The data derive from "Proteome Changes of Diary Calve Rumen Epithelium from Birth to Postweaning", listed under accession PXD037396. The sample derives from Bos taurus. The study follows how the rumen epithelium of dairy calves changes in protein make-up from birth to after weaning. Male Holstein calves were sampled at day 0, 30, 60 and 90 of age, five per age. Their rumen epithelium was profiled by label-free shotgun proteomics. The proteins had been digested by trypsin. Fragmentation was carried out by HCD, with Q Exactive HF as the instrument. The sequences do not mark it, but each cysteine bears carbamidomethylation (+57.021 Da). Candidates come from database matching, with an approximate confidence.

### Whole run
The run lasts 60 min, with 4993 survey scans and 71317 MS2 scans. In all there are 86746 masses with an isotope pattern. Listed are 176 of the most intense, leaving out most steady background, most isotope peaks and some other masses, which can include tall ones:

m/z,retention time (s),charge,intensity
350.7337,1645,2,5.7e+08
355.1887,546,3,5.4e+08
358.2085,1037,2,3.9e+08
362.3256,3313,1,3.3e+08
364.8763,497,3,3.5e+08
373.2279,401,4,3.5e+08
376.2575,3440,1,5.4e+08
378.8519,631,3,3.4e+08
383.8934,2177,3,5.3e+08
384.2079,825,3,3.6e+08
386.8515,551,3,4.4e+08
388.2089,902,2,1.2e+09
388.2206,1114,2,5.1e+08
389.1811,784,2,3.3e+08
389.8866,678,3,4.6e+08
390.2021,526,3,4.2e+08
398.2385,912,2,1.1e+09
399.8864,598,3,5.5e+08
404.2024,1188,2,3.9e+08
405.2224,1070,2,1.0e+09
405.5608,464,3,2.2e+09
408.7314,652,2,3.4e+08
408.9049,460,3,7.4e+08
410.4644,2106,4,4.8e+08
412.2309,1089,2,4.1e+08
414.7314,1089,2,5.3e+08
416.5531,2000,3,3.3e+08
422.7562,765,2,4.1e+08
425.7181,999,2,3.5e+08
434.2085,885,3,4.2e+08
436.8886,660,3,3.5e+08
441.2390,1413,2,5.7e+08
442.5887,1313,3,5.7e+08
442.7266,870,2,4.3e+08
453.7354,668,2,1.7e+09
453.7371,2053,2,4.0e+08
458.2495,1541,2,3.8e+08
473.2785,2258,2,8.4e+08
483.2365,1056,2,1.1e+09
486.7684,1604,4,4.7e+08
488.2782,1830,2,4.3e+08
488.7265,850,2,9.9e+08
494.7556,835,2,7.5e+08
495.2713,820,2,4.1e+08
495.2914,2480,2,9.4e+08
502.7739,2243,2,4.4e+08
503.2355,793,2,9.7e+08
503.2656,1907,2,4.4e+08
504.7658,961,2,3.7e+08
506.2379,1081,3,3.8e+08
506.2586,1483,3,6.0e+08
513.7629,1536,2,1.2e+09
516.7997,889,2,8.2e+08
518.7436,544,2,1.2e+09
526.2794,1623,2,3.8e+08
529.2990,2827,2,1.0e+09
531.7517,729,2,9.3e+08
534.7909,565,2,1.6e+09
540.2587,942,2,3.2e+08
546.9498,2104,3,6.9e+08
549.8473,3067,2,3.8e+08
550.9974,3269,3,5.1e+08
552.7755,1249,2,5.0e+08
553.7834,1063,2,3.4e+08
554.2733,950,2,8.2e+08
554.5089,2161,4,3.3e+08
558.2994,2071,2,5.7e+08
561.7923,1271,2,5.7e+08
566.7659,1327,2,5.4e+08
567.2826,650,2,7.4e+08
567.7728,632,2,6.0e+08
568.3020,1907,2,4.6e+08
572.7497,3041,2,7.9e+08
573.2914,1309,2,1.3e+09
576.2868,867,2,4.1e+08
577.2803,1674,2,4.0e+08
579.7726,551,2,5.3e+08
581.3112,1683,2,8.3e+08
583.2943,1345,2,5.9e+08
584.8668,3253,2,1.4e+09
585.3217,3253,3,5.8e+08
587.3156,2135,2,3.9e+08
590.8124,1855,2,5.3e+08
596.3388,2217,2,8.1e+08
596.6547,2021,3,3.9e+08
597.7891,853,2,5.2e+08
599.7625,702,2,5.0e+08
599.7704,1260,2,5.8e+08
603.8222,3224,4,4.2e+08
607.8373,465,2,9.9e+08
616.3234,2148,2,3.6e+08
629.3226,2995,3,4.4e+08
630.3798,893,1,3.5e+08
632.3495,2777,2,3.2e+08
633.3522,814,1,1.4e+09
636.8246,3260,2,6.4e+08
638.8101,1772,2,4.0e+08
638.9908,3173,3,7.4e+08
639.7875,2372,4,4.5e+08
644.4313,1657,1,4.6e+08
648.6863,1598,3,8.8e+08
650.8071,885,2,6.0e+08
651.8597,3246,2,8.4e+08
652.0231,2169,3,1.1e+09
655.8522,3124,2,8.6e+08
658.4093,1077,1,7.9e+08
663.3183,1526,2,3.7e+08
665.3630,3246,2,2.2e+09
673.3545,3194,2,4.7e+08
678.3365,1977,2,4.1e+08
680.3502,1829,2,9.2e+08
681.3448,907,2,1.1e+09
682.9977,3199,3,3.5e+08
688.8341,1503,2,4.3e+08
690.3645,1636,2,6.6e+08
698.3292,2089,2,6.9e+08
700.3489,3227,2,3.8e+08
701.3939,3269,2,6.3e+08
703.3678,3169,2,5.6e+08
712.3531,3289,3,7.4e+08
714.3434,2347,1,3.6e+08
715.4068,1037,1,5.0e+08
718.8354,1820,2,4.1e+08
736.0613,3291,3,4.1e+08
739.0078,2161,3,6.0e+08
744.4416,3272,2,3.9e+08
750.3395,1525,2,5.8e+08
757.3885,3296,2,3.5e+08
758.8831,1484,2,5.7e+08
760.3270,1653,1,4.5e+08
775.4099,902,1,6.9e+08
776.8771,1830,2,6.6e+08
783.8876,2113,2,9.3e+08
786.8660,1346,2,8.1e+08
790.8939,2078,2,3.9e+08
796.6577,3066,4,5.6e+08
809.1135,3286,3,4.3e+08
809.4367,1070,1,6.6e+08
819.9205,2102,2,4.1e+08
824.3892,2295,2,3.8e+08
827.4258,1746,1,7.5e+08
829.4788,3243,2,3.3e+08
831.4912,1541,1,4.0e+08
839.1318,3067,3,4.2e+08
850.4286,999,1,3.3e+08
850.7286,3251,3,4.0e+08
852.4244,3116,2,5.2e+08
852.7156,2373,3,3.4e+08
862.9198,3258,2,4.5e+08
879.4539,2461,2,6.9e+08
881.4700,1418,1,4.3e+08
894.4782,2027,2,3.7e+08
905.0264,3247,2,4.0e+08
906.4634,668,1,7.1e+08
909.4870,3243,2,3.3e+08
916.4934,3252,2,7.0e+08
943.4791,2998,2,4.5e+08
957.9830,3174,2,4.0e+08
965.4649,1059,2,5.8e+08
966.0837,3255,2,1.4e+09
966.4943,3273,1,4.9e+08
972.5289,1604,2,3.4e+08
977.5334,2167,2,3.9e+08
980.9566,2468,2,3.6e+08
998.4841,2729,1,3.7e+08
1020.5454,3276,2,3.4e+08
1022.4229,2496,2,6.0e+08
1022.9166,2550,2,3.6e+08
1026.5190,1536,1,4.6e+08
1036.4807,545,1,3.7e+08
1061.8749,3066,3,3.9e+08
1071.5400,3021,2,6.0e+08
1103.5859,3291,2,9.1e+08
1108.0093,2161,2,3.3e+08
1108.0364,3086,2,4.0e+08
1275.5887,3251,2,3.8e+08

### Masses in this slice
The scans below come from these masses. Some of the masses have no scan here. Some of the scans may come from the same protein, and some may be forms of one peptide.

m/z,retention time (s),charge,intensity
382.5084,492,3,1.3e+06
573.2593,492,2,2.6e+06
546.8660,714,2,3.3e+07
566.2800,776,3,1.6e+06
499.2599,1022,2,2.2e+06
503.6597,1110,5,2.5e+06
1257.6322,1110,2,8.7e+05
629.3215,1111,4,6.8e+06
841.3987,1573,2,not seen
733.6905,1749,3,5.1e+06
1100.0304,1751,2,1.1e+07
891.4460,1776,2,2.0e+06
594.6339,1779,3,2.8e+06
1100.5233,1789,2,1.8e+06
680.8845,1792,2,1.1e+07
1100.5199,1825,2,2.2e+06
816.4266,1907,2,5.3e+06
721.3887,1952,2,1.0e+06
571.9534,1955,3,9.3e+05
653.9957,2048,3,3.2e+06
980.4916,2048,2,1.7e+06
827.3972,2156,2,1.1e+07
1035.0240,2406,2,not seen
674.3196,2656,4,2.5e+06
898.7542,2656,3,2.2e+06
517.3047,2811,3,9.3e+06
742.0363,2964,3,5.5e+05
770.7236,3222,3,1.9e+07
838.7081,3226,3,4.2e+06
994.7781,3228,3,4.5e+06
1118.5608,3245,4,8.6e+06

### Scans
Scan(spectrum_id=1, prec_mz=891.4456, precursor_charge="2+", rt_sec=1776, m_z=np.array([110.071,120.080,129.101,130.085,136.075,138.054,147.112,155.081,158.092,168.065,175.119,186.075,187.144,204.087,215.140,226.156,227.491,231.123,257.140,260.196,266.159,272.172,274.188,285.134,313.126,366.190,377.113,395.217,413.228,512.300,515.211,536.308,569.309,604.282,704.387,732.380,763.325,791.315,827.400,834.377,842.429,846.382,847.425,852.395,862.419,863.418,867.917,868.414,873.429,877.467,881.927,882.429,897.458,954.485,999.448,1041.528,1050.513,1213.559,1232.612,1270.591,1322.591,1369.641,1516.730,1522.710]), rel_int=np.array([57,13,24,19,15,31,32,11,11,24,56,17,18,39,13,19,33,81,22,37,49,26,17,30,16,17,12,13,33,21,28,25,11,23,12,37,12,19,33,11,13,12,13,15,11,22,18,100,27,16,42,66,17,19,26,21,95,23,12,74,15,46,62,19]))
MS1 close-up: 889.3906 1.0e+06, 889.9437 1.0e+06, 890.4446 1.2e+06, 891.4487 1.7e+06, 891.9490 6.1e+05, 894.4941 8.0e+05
Peak labels: y1+ (147.112) | y2+ (260.196) | y4+ (536.308) | y7+ (852.395) | y9+ (1050.513) | y10+ (1213.559) | y11+ (1270.591) | y12+ (1369.641) | y13+ (1516.730) | y14++ (827.400) | b2+ (266.159) | b3+ (413.228) | b4+ (512.300) | b5+ (569.309) | b6+ (732.380) | b13+ (1522.710) | y1-H2O+ (129.101) | y1-NH3+ (130.085) | b3-H2O+ (395.217) | a6+ (704.387) | p-H2O++ (882.429) | int HF-CO (257.140) | int HF (285.134) | int PTNSD (515.211) | imm(H) (110.071) | imm(F) (120.080) | imm(Y) (136.075)
Proposed sequence: KHFVGYPTNSDFELK - 0.99

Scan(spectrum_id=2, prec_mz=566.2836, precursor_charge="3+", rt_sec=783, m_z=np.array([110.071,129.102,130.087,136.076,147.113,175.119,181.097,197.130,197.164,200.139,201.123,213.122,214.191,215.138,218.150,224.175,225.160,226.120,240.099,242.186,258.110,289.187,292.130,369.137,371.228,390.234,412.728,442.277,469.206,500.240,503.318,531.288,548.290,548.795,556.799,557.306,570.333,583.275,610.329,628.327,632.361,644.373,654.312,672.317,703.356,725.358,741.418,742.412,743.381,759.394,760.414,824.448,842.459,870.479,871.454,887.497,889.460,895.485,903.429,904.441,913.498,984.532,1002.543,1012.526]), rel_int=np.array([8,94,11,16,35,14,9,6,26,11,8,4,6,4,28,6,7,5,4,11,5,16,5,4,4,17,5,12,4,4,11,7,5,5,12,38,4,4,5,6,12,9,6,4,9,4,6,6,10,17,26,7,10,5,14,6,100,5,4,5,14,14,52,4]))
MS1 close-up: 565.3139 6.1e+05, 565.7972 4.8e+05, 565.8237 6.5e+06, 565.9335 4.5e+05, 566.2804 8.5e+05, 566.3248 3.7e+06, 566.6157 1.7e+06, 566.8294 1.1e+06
Peak labels: y1+ (175.119) | y4+ (442.277) | y5+ (570.333) | y8+ (870.479) | y10++ (557.306) | y12++ (703.356) | b2+ (292.130) | y10-NH3++ (548.795) | imm(Y) (136.076)
Proposed sequence: YQYEDKDGKQPLGR - 0.90
Probably co-isolated: KIEQELTAAK/2 at m/z 565.82, with y1+ (147.113) | y2+ (218.150) | b2+ (242.186) | y3+ (289.187) | b3+ (371.228) | y4+ (390.234) | y5+ (503.318) | b5+ (628.327) | y6+ (632.361) | b6+ (741.418) | y7+ (760.414) | b7+ (842.459) | y8+ (889.460) | b8+ (913.498) | b9+ (984.532) | y9+ (1002.543)

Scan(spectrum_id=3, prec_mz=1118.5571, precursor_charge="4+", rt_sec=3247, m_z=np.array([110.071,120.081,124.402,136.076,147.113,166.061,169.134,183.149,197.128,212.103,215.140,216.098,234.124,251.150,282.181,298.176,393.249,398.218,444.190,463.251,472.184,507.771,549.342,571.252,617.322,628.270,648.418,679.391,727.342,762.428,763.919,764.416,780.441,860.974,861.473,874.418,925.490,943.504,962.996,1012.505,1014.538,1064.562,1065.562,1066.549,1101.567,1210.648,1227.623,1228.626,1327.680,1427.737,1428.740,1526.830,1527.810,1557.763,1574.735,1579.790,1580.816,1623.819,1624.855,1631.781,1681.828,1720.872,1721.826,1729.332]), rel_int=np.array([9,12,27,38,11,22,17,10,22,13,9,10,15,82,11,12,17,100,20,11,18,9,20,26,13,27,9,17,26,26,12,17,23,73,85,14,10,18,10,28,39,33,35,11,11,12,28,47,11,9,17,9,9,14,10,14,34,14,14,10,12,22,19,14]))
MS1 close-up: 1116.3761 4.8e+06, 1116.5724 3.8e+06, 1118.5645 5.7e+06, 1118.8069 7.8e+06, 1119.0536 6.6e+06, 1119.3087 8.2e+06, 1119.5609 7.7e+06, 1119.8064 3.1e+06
Peak labels: y1+ (147.113) | y28++ (1574.735) | y31++ (1729.332) | b2+ (251.150) | b3+ (398.218) | b6+ (679.391) | b7+ (780.441) | b8+ (943.504) | b9+ (1014.538) | b9++ (507.771) | b11+ (1210.648) | b30++ (1624.855) | b7-H2O+ (762.428) | b8-H2O+ (925.490) | b8-H2O++ (463.251) | b16-H2O++ (860.974) | b16-NH3++ (861.473) | b29-NH3++ (1580.816) | int PV-CO (169.134) | int PV (197.128) | int IT (215.140) | int PLA (282.181) | imm(H) (110.071) | imm(F) (120.081) | imm(Y) (136.076)
Proposed sequence: IHFPLATYAPVISAEKAYHEQLSVAEITN[Ammonia-loss]ACFEPANQMVK - 0.15; or IHFPLATYAPVISAEKAYHEQ[Ammonia-loss]LSVAEITNACFEPANQMVK - 0.10; or IHFPLATYAPVISAEKAYHEQLSVAEITNACFEPAN[Ammonia-loss]QMVK - 0.05
The peaks do not settle the modification site.

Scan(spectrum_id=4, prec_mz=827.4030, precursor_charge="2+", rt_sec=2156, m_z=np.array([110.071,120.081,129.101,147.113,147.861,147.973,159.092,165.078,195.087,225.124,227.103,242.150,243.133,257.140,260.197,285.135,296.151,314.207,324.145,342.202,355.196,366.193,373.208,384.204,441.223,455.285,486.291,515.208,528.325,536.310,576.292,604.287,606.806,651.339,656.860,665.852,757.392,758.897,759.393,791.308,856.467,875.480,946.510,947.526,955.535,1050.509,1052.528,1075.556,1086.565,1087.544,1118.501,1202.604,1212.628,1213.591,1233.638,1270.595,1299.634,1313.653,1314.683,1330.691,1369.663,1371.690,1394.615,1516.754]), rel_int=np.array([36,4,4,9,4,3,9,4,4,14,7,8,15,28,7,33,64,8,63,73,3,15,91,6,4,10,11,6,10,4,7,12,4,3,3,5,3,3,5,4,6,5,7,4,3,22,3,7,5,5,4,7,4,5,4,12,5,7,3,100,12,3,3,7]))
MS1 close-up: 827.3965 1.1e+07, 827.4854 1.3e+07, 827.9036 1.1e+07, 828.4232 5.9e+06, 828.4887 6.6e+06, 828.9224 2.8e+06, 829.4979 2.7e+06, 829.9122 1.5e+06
Compared with scan 1, the neutral mass is about 128.09 Da lighter. Shared peaks include scan 1's y1+, y2+, y4+, y9+, y11+, y12+ and y13+. Moved by the same mass: scan 1's b3+ to 285.135 (b2+ here), b5+ to 441.223 (b4+ here), b6+ to 604.287 (b5+ here), b13+ to 1394.615 (b12+ here).
Peak labels: y1+ (147.113) | y2+ (260.197) | y4+ (536.310) | y5+ (651.339) | y9+ (1050.509) | y10+ (1213.591) | y11+ (1270.595) | y12+ (1369.663) | y13+ (1516.754) | b2+ (285.135) | b3+ (384.204) | b4+ (441.223) | b5+ (604.287) | b10+ (1118.501) | b12+ (1394.615) | y1-H2O+ (129.101) | b3-H2O+ (366.193) | a2+ (257.140) | a5+ (576.292) | int PTNSD (515.208) | imm(H) (110.071) | imm(F) (120.081)
Proposed sequence: HFVGYPTNSDFELK - 0.99

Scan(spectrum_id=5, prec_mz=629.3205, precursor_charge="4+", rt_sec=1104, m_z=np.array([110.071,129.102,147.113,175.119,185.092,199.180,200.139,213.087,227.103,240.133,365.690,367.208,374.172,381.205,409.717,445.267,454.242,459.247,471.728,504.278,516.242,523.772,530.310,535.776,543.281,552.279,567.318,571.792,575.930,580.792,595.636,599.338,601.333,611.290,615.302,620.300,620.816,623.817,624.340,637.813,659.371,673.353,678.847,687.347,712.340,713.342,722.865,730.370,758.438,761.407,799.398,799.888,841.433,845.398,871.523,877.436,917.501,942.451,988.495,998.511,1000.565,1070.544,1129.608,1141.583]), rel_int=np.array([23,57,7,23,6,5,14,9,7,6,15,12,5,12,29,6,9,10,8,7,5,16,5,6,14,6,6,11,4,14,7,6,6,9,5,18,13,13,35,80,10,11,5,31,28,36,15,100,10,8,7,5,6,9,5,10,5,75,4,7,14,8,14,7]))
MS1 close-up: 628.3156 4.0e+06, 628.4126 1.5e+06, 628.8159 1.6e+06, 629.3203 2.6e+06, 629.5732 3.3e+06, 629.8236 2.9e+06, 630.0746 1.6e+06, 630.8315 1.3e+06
Peak labels: y1+ (175.119) | y4+ (504.278) | y6+ (730.370) | y6++ (365.690) | y7+ (845.398) | y8+ (942.451) | y8++ (471.728) | y9+ (1070.544) | y9++ (535.776) | y10+ (1141.583) | y15++ (799.398) | y17++ (877.436) | b4+ (454.242) | b5+ (567.318) | b6+ (624.340) | b7+ (761.407) | b7++ (381.205) | b8++ (409.717) | b9+ (917.501) | b9++ (459.247) | b10++ (523.772) | b11++ (552.279) | b12++ (580.792) | b13++ (637.813) | b14++ (687.347) | b15++ (722.865) | b18+++ (595.636) | y5-H2O+ (615.302) | y6-NH3+ (713.342) | b11-H2O++ (543.281) | b12-H2O++ (571.792) | int PD-CO (185.092) | int AK (200.139) | int PD (213.087) | int PE (227.103) | imm(H) (110.071)
Proposed sequence: RAPELGHGVEGGNVAKPDPEVTER - 0.99

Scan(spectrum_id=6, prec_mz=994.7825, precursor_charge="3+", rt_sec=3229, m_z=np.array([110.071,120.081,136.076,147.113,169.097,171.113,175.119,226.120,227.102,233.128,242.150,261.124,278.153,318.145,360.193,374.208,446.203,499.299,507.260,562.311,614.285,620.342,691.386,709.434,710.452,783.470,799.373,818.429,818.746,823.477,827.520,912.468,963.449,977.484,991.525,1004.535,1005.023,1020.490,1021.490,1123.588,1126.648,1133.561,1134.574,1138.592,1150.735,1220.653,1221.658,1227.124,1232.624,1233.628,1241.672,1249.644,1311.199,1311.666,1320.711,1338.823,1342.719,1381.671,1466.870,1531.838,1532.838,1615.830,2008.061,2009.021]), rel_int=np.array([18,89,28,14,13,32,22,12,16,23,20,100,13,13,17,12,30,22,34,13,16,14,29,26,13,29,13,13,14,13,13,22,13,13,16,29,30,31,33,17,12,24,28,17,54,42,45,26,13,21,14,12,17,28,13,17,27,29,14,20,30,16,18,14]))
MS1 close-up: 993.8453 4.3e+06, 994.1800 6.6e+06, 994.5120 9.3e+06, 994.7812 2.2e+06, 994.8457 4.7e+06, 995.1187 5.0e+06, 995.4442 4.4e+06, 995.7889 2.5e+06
Peak labels: y1+ (147.113) | y2+ (278.153) | y4+ (507.260) | y5+ (620.342) | y6+ (691.386) | y9+ (991.525) | y10+ (1138.592) | y13+ (1381.671) | b2+ (171.113) | b3+ (242.150) | y2-NH3+ (261.124) | imm(F) (120.081) | imm(Y) (136.076)
Proposed sequence: VAAPEGYDCYFDNVGGEFSNVAITQMK - 0.90

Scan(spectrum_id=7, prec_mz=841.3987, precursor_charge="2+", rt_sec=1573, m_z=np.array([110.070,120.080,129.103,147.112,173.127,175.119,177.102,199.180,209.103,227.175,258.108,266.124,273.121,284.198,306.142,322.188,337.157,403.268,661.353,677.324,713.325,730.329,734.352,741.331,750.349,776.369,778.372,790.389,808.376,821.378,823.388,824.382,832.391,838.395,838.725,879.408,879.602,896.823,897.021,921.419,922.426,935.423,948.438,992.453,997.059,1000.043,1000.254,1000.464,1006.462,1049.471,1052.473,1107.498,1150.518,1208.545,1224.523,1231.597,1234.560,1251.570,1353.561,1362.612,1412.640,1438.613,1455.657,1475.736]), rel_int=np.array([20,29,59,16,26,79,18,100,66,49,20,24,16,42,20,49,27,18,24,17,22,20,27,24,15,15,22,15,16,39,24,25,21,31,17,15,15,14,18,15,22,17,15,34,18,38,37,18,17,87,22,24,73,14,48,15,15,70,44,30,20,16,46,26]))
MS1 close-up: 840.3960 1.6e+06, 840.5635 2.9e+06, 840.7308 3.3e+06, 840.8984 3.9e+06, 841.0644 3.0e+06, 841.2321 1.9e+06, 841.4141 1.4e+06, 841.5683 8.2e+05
Peak labels: y1+ (175.119) | y7+ (790.389) | y9+ (1052.473) | y11+ (1224.523) | y12+ (1353.561) | y13++ (741.331) | a2+ (173.127) | p-H2O++ (832.391)
Proposed sequence: SLKEGDMMMGEQVAR - 0.90

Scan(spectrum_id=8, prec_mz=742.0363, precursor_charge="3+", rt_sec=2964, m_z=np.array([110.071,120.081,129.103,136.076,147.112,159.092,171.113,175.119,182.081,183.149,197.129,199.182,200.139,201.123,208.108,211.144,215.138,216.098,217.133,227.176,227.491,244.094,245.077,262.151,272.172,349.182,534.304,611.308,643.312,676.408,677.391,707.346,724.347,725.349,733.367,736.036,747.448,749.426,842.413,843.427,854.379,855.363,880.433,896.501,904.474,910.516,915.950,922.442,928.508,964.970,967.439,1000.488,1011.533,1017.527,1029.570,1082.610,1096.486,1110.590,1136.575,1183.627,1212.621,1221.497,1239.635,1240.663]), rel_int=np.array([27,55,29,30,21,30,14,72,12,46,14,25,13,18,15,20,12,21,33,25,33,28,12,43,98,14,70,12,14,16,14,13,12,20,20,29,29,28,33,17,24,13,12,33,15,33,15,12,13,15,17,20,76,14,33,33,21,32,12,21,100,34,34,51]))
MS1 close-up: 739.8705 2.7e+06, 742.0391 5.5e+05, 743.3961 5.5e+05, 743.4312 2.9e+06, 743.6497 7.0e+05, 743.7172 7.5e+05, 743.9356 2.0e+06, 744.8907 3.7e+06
Peak labels: y1+ (175.119) | y4+ (534.304) | y6+ (749.426) | y7+ (896.501) | y8+ (1011.533) | y9+ (1110.590) | y10+ (1239.635) | y14++ (842.413) | y15++ (915.950) | y10-H2O++ (611.308) | b2-H2O+ (208.108) | b8-H2O+ (854.379) | b8-NH3+ (855.363) | b9-H2O+ (967.439) | b10-H2O+ (1096.486) | p-H2O+++ (736.036) | imm(F) (120.081) | imm(Y) (136.076)
Proposed sequence: QPAPFSDEIEVDFSKPYVR - 0.99

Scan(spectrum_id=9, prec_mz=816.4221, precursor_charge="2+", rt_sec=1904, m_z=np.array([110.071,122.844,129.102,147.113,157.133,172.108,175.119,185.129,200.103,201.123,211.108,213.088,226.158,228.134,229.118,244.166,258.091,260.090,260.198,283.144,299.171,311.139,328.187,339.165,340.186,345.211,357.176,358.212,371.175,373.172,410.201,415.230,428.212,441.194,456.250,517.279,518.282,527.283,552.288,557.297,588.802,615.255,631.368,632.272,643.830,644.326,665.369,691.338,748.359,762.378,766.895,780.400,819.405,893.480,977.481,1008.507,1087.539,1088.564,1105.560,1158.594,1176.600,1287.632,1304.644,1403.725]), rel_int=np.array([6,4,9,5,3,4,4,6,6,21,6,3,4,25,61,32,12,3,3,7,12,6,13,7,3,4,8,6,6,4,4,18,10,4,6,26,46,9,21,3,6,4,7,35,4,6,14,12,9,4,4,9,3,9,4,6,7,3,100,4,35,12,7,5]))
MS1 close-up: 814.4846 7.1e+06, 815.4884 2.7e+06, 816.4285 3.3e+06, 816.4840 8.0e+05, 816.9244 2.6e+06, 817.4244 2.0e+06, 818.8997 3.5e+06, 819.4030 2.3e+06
Peak labels: y1+ (147.113) | y4+ (358.212) | y5+ (415.230) | y6+ (552.288) | y7+ (665.369) | y8+ (780.400) | y9+ (893.480) | y10+ (1008.507) | y11+ (1105.560) | y12+ (1176.600) | y12++ (588.802) | y13+ (1304.644) | y14+ (1403.725) | y15++ (766.895) | b2+ (229.118) | b3+ (328.187) | b4+ (456.250) | b5+ (527.283) | y1-H2O+ (129.102) | y8-H2O+ (762.378) | y11-H2O+ (1087.539) | y12-H2O+ (1158.594) | y13-NH3+ (1287.632) | y13-H2O++ (643.830) | y13-NH3++ (644.326) | b2-H2O+ (211.108) | a2+ (201.123) | int QA-CO (172.108) | int QA (200.103) | int PD (213.088) | int VQ (228.134) | int VQA (299.171) | int EVQ-H2O (339.165) | int EVQ (357.176) | int EVQA (428.212) | int PDLD (441.194) | int PDLDIH (691.338) | imm(H) (110.071)
Proposed sequence: VEVQAPDLDIHGPGGK - 0.75

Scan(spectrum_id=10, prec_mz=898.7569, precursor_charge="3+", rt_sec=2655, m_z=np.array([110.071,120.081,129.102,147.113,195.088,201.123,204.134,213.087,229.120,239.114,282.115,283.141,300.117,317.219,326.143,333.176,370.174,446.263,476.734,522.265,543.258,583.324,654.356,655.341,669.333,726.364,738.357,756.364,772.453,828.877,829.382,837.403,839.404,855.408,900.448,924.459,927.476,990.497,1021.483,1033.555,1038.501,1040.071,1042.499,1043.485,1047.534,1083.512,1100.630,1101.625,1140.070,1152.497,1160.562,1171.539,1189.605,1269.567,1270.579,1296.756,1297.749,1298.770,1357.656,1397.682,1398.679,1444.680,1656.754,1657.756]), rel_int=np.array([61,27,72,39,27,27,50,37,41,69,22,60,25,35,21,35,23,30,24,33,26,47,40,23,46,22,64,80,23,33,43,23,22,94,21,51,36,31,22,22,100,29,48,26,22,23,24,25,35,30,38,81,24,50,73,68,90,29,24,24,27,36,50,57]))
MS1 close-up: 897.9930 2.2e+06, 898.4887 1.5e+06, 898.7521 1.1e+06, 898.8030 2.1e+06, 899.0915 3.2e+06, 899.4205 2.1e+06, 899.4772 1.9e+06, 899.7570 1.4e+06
Peak labels: y1+ (147.113) | y3+ (333.176) | y4+ (446.263) | y5+ (583.324) | y6+ (654.356) | y8+ (927.476) | y9+ (1042.499) | y10+ (1171.539) | y12+ (1357.656) | y13+ (1444.680) | y15+ (1656.754) | y15++ (828.877) | b2+ (239.114) | b3+ (326.143) | b5+ (522.265) | b6+ (669.333) | b7+ (756.364) | b9+ (924.459) | b10+ (1038.501) | y1-H2O+ (129.102) | y24-NH3++ (1270.579) | b7-H2O+ (738.357) | b10-NH3+ (1021.483) | int VE-CO (201.123) | int PD (213.087) | int VE (229.120) | int PAN (283.141) | int PDS (300.117) | int SPAN (370.174) | imm(H) (110.071) | imm(F) (120.081) | y15++ 13C (829.382) | y15+ 13C (1657.756)
Proposed sequence: HTSPVFSPANPDSSVEDCLAHLGEK - 0.99

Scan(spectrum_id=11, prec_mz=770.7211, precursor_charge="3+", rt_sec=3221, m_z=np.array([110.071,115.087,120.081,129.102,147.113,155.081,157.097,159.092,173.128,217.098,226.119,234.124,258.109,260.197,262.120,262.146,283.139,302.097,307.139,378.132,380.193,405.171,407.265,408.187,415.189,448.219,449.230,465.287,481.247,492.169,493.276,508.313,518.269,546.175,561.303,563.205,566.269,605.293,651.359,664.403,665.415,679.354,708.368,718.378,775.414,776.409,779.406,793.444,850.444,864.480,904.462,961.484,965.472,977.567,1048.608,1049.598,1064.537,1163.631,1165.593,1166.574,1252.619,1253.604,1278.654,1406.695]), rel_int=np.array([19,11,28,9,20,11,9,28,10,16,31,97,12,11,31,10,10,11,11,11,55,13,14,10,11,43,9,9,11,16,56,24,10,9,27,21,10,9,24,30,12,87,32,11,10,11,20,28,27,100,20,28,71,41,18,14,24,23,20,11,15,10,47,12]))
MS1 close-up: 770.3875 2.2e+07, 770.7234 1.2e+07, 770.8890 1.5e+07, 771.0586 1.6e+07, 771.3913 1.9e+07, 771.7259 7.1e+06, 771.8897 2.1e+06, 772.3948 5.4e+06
Peak labels: y1+ (147.113) | y3+ (448.219) | y4+ (561.303) | y5+ (708.368) | y6+ (779.406) | y7+ (850.444) | y8+ (965.472) | y9+ (1064.537) | y10+ (1165.593) | y11+ (1252.619) | y13+ (1406.695) | b3+ (380.193) | b4+ (493.276) | b5+ (679.354) | b6+ (776.409) | b7+ (904.462) | b8+ (961.484) | b8++ (481.247) | y1-H2O+ (129.102) | a5+ (651.359) | int GP (155.081) | int PQ (226.119) | int DAA (258.109) | int PQG (283.139) | int EHLW (566.269) | imm(H) (110.071) | imm(F) (120.081) | imm(W) (159.092)
Proposed sequence: IEHLWPQGPSTVDAAFLWDK - 0.99
Probably co-isolated: NFDDAIAEGVTFIK/2 at m/z 770.39, with y2+ (260.197) | b2+ (262.120) | y3+ (407.265) | b4+ (492.169) | y4+ (508.313) | b5+ (563.205) | y6+ (664.403) | y7+ (793.444) | y8+ (864.480) | y9+ (977.567) | y10+ (1048.608) | y11+ (1163.631) | y12+ (1278.654)

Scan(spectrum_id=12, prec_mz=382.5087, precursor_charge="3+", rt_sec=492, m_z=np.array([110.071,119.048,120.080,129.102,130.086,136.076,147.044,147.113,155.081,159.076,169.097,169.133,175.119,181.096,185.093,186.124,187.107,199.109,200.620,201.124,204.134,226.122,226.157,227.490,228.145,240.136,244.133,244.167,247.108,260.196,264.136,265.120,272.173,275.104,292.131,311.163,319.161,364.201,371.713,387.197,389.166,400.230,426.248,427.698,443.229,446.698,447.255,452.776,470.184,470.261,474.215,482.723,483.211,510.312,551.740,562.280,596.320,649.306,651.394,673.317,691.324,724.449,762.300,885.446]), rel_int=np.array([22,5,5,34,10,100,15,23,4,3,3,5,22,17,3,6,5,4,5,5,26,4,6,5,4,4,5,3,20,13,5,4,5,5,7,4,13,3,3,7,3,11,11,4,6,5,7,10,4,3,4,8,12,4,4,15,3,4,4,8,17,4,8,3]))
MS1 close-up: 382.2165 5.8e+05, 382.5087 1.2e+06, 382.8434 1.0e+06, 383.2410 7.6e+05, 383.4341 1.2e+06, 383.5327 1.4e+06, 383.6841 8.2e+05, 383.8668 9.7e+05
Compared with scan 2, this peptide measures about 551.32 Da lighter. The peaks in common include that scan's b2+. Shifted by that mass, divided by the ion's charge: that scan's y8+ to 319.161 (y3+ here), y12++ to 427.698 (y7++ here).
Peak labels: y1+ (147.113) | y2+ (204.134) | y3+ (319.161) | y4+ (447.255) | y5+ (562.280) | y6+ (691.324) | y7++ (427.698) | b2+ (292.131) | y1-H2O+ (129.102) | y1-NH3+ (130.086) | y2-H2O+ (186.124) | y2-NH3+ (187.107) | y6-H2O+ (673.317) | y8-H2O++ (482.723) | y8-NH3++ (483.211) | b2-NH3+ (275.104) | a2+ (264.136) | imm(Y) (136.076)
Proposed sequence: YQYEDKDGK - 0.99

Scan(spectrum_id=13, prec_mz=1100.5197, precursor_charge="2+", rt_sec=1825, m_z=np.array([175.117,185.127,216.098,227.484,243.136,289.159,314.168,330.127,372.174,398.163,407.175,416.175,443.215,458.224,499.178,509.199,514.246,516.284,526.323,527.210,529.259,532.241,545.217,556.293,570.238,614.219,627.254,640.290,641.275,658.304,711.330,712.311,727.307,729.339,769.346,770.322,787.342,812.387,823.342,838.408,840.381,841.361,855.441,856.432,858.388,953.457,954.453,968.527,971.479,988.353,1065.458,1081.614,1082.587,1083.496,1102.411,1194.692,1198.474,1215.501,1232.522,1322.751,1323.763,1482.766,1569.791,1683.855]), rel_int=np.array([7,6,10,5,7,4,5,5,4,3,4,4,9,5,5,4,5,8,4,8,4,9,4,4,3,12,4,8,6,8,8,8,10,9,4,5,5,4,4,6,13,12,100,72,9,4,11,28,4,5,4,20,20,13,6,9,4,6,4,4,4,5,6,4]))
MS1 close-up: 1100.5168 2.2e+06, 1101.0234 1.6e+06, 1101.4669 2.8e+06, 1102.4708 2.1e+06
Peak labels: y1+ (175.117) | y2+ (289.159) | y4+ (516.284) | y7+ (855.441) | y8+ (968.527) | y9+ (1081.614) | y10+ (1194.692) | y11+ (1322.751) | y12+ (1482.766) | y13+ (1569.791) | y14+ (1683.855) | b2+ (216.098) | b11+ (1232.522) | y7-NH3+ (838.408) | b5-H2O+ (499.178) | b9-H2O+ (988.353) | b10-NH3+ (1102.411) | b11-NH3+ (1215.501) | y11+ 13C (1323.763)
Proposed sequence: NTN[Deamidated]DANSCQIIIPQNQVNR - 0.85; or N[Deamidated]TNDANSCQIIIPQNQVNR - 0.05
The peaks do not settle the modification site.

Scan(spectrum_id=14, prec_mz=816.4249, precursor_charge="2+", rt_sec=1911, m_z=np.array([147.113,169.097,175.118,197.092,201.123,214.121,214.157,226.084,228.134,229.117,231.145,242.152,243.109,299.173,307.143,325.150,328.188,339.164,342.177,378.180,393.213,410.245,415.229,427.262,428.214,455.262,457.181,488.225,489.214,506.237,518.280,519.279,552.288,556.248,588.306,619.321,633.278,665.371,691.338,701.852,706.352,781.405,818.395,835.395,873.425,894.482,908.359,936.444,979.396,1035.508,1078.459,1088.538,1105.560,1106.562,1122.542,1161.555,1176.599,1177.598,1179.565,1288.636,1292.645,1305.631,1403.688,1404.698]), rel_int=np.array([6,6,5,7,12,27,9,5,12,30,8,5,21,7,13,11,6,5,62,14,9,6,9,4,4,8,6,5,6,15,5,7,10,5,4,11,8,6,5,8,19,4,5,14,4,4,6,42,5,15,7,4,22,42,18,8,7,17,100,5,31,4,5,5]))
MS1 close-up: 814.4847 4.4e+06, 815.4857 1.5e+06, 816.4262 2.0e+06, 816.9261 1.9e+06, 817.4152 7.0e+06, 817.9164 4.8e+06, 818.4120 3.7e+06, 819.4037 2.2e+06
Peak labels: y1+ (147.113) | y5+ (415.229) | y6+ (552.288) | y7+ (665.371) | y11+ (1105.560) | y12+ (1176.599) | b2+ (229.117) | b3+ (328.188) | y11-NH3+ (1088.538) | a2+ (201.123)
Proposed sequence: VEVQAPDLDIHGPGGK - 0.75

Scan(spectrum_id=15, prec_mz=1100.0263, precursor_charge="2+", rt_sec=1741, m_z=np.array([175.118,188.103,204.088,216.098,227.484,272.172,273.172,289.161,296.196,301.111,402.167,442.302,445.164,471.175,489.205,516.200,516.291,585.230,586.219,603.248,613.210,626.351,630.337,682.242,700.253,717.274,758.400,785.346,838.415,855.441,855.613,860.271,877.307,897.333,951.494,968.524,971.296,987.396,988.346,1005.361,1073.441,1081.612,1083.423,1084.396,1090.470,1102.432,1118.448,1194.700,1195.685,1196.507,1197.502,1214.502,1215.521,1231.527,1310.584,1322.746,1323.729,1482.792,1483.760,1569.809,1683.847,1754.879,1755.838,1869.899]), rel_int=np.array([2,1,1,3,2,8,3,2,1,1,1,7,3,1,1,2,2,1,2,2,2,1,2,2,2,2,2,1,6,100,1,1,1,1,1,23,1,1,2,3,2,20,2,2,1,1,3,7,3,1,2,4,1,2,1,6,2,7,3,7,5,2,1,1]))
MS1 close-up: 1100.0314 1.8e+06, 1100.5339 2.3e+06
Relative to scan 13, the neutral mass is about 0.99 Da lighter. The peaks in common include scan 13's y7+, y8+, y9+, y10+, y11+, y12+, y13+ and y14+. Moved by the same mass: that scan's b11+ to 1231.527.
Peak labels: y1+ (175.118) | y2+ (289.161) | y4+ (516.291) | y5+ (630.337) | y6+ (758.400) | y7+ (855.441) | y8+ (968.524) | y9+ (1081.612) | y10+ (1194.700) | y11+ (1322.746) | y12+ (1482.792) | y13+ (1569.809) | y14+ (1683.847) | y15+ (1754.879) | y16+ (1869.899) | b2+ (216.098) | b4+ (445.164) | b5+ (516.200) | b7+ (717.274) | b8+ (877.307) | b9+ (1005.361) | b10+ (1118.448) | b11+ (1231.527) | y7-NH3+ (838.415) | y8-NH3+ (951.494) | b6-NH3+ (613.210) | b7-NH3+ (700.253) | b8-NH3+ (860.271) | b9-NH3+ (988.346) | b11-NH3+ (1214.502) | a2+ (188.103) | int NDA (301.111)
Proposed sequence: NTNDANSCQIIIPQNQVNR - 0.99

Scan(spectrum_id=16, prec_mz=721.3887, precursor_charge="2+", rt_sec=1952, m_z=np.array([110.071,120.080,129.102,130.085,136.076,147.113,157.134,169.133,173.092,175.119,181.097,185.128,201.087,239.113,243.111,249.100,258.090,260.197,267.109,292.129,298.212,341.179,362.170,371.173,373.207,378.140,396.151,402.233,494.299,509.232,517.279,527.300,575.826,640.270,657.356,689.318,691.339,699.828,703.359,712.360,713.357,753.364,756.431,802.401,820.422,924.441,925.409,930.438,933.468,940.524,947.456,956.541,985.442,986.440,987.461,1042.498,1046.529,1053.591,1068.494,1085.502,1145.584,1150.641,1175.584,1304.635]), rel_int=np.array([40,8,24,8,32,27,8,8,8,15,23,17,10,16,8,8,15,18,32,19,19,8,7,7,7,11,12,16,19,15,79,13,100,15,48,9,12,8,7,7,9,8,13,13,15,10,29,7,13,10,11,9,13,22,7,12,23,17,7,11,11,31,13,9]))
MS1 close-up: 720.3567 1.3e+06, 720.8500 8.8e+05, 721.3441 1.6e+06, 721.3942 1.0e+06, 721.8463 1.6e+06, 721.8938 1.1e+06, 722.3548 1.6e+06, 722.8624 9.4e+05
Peak labels: y1+ (147.113) | y7+ (657.356) | y8+ (756.431) | y10+ (956.541) | y11+ (1053.591) | y11++ (527.300) | y12+ (1150.641) | y12++ (575.826) | b2+ (292.129) | y1-H2O+ (129.102) | y1-NH3+ (130.085) | b3-H2O+ (371.173) | int PPTVV (494.299) | imm(Y) (136.076)
Proposed sequence: YQPPTVVPGGDLAK - 0.90

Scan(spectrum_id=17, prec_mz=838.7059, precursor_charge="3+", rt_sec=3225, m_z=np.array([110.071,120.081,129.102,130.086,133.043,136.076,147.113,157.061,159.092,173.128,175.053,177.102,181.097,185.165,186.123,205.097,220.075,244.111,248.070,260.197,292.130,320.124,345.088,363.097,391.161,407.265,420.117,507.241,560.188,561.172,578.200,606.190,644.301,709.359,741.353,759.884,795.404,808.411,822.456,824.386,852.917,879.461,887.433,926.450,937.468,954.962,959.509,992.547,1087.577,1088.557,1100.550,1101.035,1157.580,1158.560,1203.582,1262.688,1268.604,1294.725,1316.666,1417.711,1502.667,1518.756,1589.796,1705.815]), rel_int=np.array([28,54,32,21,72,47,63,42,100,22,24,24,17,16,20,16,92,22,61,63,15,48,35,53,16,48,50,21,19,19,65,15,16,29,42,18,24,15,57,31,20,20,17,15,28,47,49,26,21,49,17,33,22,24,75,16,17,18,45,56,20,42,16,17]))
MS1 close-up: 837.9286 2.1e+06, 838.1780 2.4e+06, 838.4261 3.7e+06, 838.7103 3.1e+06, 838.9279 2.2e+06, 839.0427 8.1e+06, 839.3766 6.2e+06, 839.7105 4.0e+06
Peak labels: y1+ (147.113) | y2+ (260.197) | y3+ (407.265) | y7+ (822.456) | y8+ (959.509) | y9+ (1088.557) | y10+ (1203.582) | y11+ (1316.666) | y12+ (1417.711) | y12++ (709.359) | y13+ (1518.756) | y13++ (759.884) | y14+ (1589.796) | y14++ (795.404) | y15++ (852.917) | y16++ (926.450) | y17++ (954.962) | b2+ (248.070) | b3+ (363.097) | b4+ (420.117) | b5+ (606.190) | y1-H2O+ (129.102) | y1-NH3+ (130.086) | b3-H2O+ (345.088) | a1+ (133.043) | a2+ (220.075) | a5+ (578.200) | int GF-CO (177.102) | int GF (205.097) | int GFD (320.124) | int GFDA (391.161) | imm(H) (110.071) | imm(F) (120.081) | imm(W) (159.092)
Proposed sequence: CSDGWGFDATTLDEHGNMLFLK - 0.99

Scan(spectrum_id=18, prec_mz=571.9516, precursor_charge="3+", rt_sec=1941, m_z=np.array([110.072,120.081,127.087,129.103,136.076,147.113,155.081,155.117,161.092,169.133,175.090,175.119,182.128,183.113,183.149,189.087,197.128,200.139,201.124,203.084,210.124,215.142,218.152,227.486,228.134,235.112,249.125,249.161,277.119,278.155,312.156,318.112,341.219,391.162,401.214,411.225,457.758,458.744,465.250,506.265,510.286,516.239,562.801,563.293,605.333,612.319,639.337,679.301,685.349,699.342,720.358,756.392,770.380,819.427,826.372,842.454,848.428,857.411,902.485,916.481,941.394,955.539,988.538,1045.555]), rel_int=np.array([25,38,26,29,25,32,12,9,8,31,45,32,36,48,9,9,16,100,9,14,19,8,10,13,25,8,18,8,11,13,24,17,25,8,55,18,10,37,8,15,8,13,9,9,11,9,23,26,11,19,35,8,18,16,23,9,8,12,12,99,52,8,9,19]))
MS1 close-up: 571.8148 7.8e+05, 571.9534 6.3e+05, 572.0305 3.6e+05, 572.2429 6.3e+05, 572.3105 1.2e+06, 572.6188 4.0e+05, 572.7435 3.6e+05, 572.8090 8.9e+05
Peak labels: y1+ (147.113) | y4+ (465.250) | y5+ (612.319) | y6+ (699.342) | y7+ (770.380) | y8+ (857.411) | b7+ (685.349) | b8+ (756.392) | y1-H2O+ (129.103) | b5-H2O++ (249.125) | imm(F) (120.081)
Proposed sequence: SKDPSLGATSASFNFGK - 0.90
Probably co-isolated: AMDFYDPER/2 at m/z 572.24, with y1+ (175.119) | b2+ (203.084) | b3+ (318.112) | y3+ (401.214) | y4+ (516.239) | y5+ (679.301) | y6+ (826.372) | y7+ (941.394)

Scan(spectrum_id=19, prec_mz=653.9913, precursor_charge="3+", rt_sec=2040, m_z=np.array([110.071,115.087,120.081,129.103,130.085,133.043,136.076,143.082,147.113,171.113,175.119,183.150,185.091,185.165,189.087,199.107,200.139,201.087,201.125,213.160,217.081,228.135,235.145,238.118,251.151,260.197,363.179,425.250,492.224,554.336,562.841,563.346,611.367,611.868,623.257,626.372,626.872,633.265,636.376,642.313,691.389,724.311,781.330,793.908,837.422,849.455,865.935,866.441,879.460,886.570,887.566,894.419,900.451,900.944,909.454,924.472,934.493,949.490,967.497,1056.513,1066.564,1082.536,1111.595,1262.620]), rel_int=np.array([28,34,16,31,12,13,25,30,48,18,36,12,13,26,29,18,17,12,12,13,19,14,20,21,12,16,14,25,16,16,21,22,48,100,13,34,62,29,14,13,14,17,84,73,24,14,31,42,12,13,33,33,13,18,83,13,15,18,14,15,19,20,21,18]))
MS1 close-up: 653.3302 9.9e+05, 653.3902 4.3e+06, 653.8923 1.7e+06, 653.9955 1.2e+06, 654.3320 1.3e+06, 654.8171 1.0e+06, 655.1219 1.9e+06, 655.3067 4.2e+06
Peak labels: y1+ (175.119) | y3+ (363.179) | y4+ (492.224) | y5+ (623.257) | y6+ (724.311) | y7+ (781.330) | y8+ (894.419) | y12+ (1262.620) | y15++ (793.908) | y16++ (837.422) | y17++ (865.935) | y18++ (909.454) | b2+ (143.082) | b10+ (866.441) | b11+ (967.497) | b12+ (1066.564) | y18-H2O++ (900.451) | y18-NH3++ (900.944) | b11-H2O+ (949.490) | a2+ (115.087)
Proposed sequence: AASGSPARPATVLGTMEMGR - 0.90

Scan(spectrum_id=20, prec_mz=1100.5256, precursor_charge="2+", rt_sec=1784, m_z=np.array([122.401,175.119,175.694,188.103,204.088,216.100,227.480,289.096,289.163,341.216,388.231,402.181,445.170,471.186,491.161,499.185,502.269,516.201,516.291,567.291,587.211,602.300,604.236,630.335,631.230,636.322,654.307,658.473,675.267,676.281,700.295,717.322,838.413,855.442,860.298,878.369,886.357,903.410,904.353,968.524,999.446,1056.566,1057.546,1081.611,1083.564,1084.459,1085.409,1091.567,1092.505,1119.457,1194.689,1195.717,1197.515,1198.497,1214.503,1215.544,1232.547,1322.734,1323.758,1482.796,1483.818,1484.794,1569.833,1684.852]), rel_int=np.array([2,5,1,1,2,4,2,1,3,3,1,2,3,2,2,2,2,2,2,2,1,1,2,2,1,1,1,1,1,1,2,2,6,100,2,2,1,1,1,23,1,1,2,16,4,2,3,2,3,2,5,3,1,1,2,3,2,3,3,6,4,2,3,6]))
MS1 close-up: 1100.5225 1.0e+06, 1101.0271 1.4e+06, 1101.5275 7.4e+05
Same precursor as scan 13. A modification may sit on another residue here, which would move the fragments between the two sites. Shared peaks include scan 13's y2+, y4+, y7+, y8+, y9+, y10+, y11+ and y12+.
Peak labels: y1+ (175.119) | y2+ (289.163) | y3+ (388.231) | y4+ (516.291) | y5+ (630.335) | y7+ (855.442) | y8+ (968.524) | y9+ (1081.611) | y10+ (1194.689) | y11+ (1322.734) | y12+ (1482.796) | y13+ (1569.833) | y14+ (1684.852) | b2+ (216.100) | b4+ (445.170) | b5+ (516.201) | b6+ (631.230) | b10+ (1119.457) | y7-NH3+ (838.413) | b5-NH3+ (499.185) | b8-H2O+ (860.298) | b11-H2O+ (1214.503) | a2+ (188.103) | int CQ (289.096) | int CQI (402.181) | int N[Deamidated]SCQ (491.161) | int PQNQV (567.291)
Proposed sequence: NTNDAN[Deamidated]SCQIIIPQNQVNR - 0.99

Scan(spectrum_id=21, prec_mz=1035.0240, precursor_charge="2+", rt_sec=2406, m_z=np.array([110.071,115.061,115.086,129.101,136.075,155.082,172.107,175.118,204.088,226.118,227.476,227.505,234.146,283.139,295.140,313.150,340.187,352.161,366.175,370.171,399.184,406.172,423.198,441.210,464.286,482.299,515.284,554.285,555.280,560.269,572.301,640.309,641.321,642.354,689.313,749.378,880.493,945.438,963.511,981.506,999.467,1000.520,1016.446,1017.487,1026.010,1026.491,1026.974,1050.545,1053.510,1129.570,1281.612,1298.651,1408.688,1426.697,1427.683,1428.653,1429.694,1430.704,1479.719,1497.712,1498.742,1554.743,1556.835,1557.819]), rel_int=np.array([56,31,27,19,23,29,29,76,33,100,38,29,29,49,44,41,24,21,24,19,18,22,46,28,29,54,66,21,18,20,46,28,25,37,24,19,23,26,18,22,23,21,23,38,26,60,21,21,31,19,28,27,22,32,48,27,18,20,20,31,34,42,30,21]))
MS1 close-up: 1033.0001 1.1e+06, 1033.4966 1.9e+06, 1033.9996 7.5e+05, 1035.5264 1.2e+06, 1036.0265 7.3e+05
Peak labels: y5+ (515.284) | y6+ (572.301) | b5+ (482.299) | b9+ (880.493) | b10+ (981.506) | b13+ (1298.651) | b14+ (1426.697) | b16+ (1554.743) | y6-H2O+ (554.285) | y6-NH3+ (555.280) | b5-H2O+ (464.286) | b10-H2O+ (963.511) | b11-H2O+ (1050.545) | b14-H2O+ (1408.688) | b15-H2O+ (1479.719) | p-H2O++ (1026.010) | p-NH3++ (1026.491) | int AGP (226.118) | int GPQ (283.139) | int PQS-H2O (295.140) | int PQS (313.150) | int GPQS (370.171) | int APTE (399.184)
Proposed sequence: VPLTAPTEATSTEQAGPQSAL - 0.90

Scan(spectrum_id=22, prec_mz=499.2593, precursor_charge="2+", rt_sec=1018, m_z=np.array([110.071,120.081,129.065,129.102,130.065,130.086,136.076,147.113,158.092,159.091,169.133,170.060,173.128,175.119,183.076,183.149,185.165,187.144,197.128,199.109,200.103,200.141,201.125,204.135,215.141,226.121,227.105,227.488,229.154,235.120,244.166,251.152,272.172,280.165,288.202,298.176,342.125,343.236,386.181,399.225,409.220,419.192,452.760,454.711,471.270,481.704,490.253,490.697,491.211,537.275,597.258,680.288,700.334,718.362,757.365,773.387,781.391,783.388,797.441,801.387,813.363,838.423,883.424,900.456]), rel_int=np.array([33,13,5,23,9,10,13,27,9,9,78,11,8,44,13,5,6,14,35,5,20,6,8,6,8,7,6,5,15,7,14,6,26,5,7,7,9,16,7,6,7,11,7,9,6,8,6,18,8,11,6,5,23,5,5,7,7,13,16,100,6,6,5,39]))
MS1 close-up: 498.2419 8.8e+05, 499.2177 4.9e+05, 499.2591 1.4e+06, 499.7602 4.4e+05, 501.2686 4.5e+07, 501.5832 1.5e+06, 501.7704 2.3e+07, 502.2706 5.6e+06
Peak labels: y1+ (175.119) | y3+ (409.220) | y4+ (537.275) | y5+ (700.334) | y6+ (801.387) | y7+ (900.456) | b2+ (197.128) | b3+ (298.176) | y1-NH3+ (158.092) | y7-NH3+ (883.424) | b3-H2O+ (280.165) | a2+ (169.133) | p-H2O++ (490.253) | int VT-CO (173.128) | int QA (200.103) | int VT (201.125) | imm(Y) (136.076)
Proposed sequence: PVTYQAYR - 0.99

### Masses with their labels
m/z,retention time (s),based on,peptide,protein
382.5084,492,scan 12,YQYEDKDGK,AKR7A2
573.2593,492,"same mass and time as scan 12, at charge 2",YQYEDKDGK,AKR7A2
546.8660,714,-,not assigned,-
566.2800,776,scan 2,YQYEDKDGKQPLGR,AKR7A2
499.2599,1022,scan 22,PVTYQAYR,BCL2L13
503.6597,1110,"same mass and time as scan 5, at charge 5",RAPELGHGVEGGNVAKPDPEVTER,HPX
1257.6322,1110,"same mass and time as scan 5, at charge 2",RAPELGHGVEGGNVAKPDPEVTER,HPX
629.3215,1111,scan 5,RAPELGHGVEGGNVAKPDPEVTER,HPX
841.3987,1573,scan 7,SLKEGDMMMGEQVAR,PTGR1
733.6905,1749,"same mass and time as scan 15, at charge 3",NTNDANSCQIIIPQNQVNR,GDI2 (or a close relative)
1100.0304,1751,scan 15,NTNDANSCQIIIPQNQVNR,GDI2 (or a close relative)
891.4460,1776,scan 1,KHFVGYPTNSDFELK,PTGR1
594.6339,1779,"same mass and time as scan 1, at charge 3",KHFVGYPTNSDFELK,PTGR1
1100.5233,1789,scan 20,NTNDAN[Deamidated]SCQIIIPQNQVNR,GDI2 (or a close relative)
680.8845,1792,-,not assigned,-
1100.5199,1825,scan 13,NTN[Deamidated]DANSCQIIIPQNQVNR (site uncertain),GDI2 (or a close relative)
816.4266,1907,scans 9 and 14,VEVQAPDLDIHGPGGK (uncertain),-
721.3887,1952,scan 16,YQPPTVVPGGDLAK,Tubulin alpha-1B chain (P81947) (or a close relative)
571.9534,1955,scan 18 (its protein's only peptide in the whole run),SKDPSLGATSASFNFGK,NUP50 (rests on one peptide)
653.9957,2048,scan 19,AASGSPARPATVLGTMEMGR,AKR7A2
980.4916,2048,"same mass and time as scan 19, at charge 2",AASGSPARPATVLGTMEMGR,AKR7A2
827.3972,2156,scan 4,HFVGYPTNSDFELK,PTGR1
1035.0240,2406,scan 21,VPLTAPTEATSTEQAGPQSAL,MRPS18B
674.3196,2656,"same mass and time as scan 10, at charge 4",HTSPVFSPANPDSSVEDCLAHLGEK,BCL2L13
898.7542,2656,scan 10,HTSPVFSPANPDSSVEDCLAHLGEK,BCL2L13
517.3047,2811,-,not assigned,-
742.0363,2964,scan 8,QPAPFSDEIEVDFSKPYVR,PCYT1A
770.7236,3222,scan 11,IEHLWPQGPSTVDAAFLWDK,HPX
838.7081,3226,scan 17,CSDGWGFDATTLDEHGNMLFLK,HPX
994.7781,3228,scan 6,VAAPEGYDCYFDNVGGEFSNVAITQMK,a variant or close relative of PTGR1
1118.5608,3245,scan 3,IHFPLATYAPVISAEKAYHEQLSVAEITN[Ammonia-loss]ACFEPANQMVK (only a guess),"Tubulin alpha-1B chain (P81947) (or a close relative), if the peptide is right"

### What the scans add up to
- Scans 1, 4, 6 and 7: 4 peptides of Prostaglandin reductase 1 (PTGR1, Q3SZJ4) or of its close relatives.
- Scans 2, 12 and 19: 3 peptides of Aldo-keto reductase family 7 member A2 (AKR7A2, A0AAA9S338). These scans cover residues 149-168 and 356-369 of its 478 residues.
- Scans 5, 11 and 17: 3 peptides of Hemopexin (HPX, Q3SZV7). These scans cover residues 28-73 and 290-309 of its 459 residues.
- Scans 10 and 22: 2 peptides of BCL2 like 13 (BCL2L13, A0AAA9SC71). These scans cover residues 86-110 and 130-137 of its 279 residues.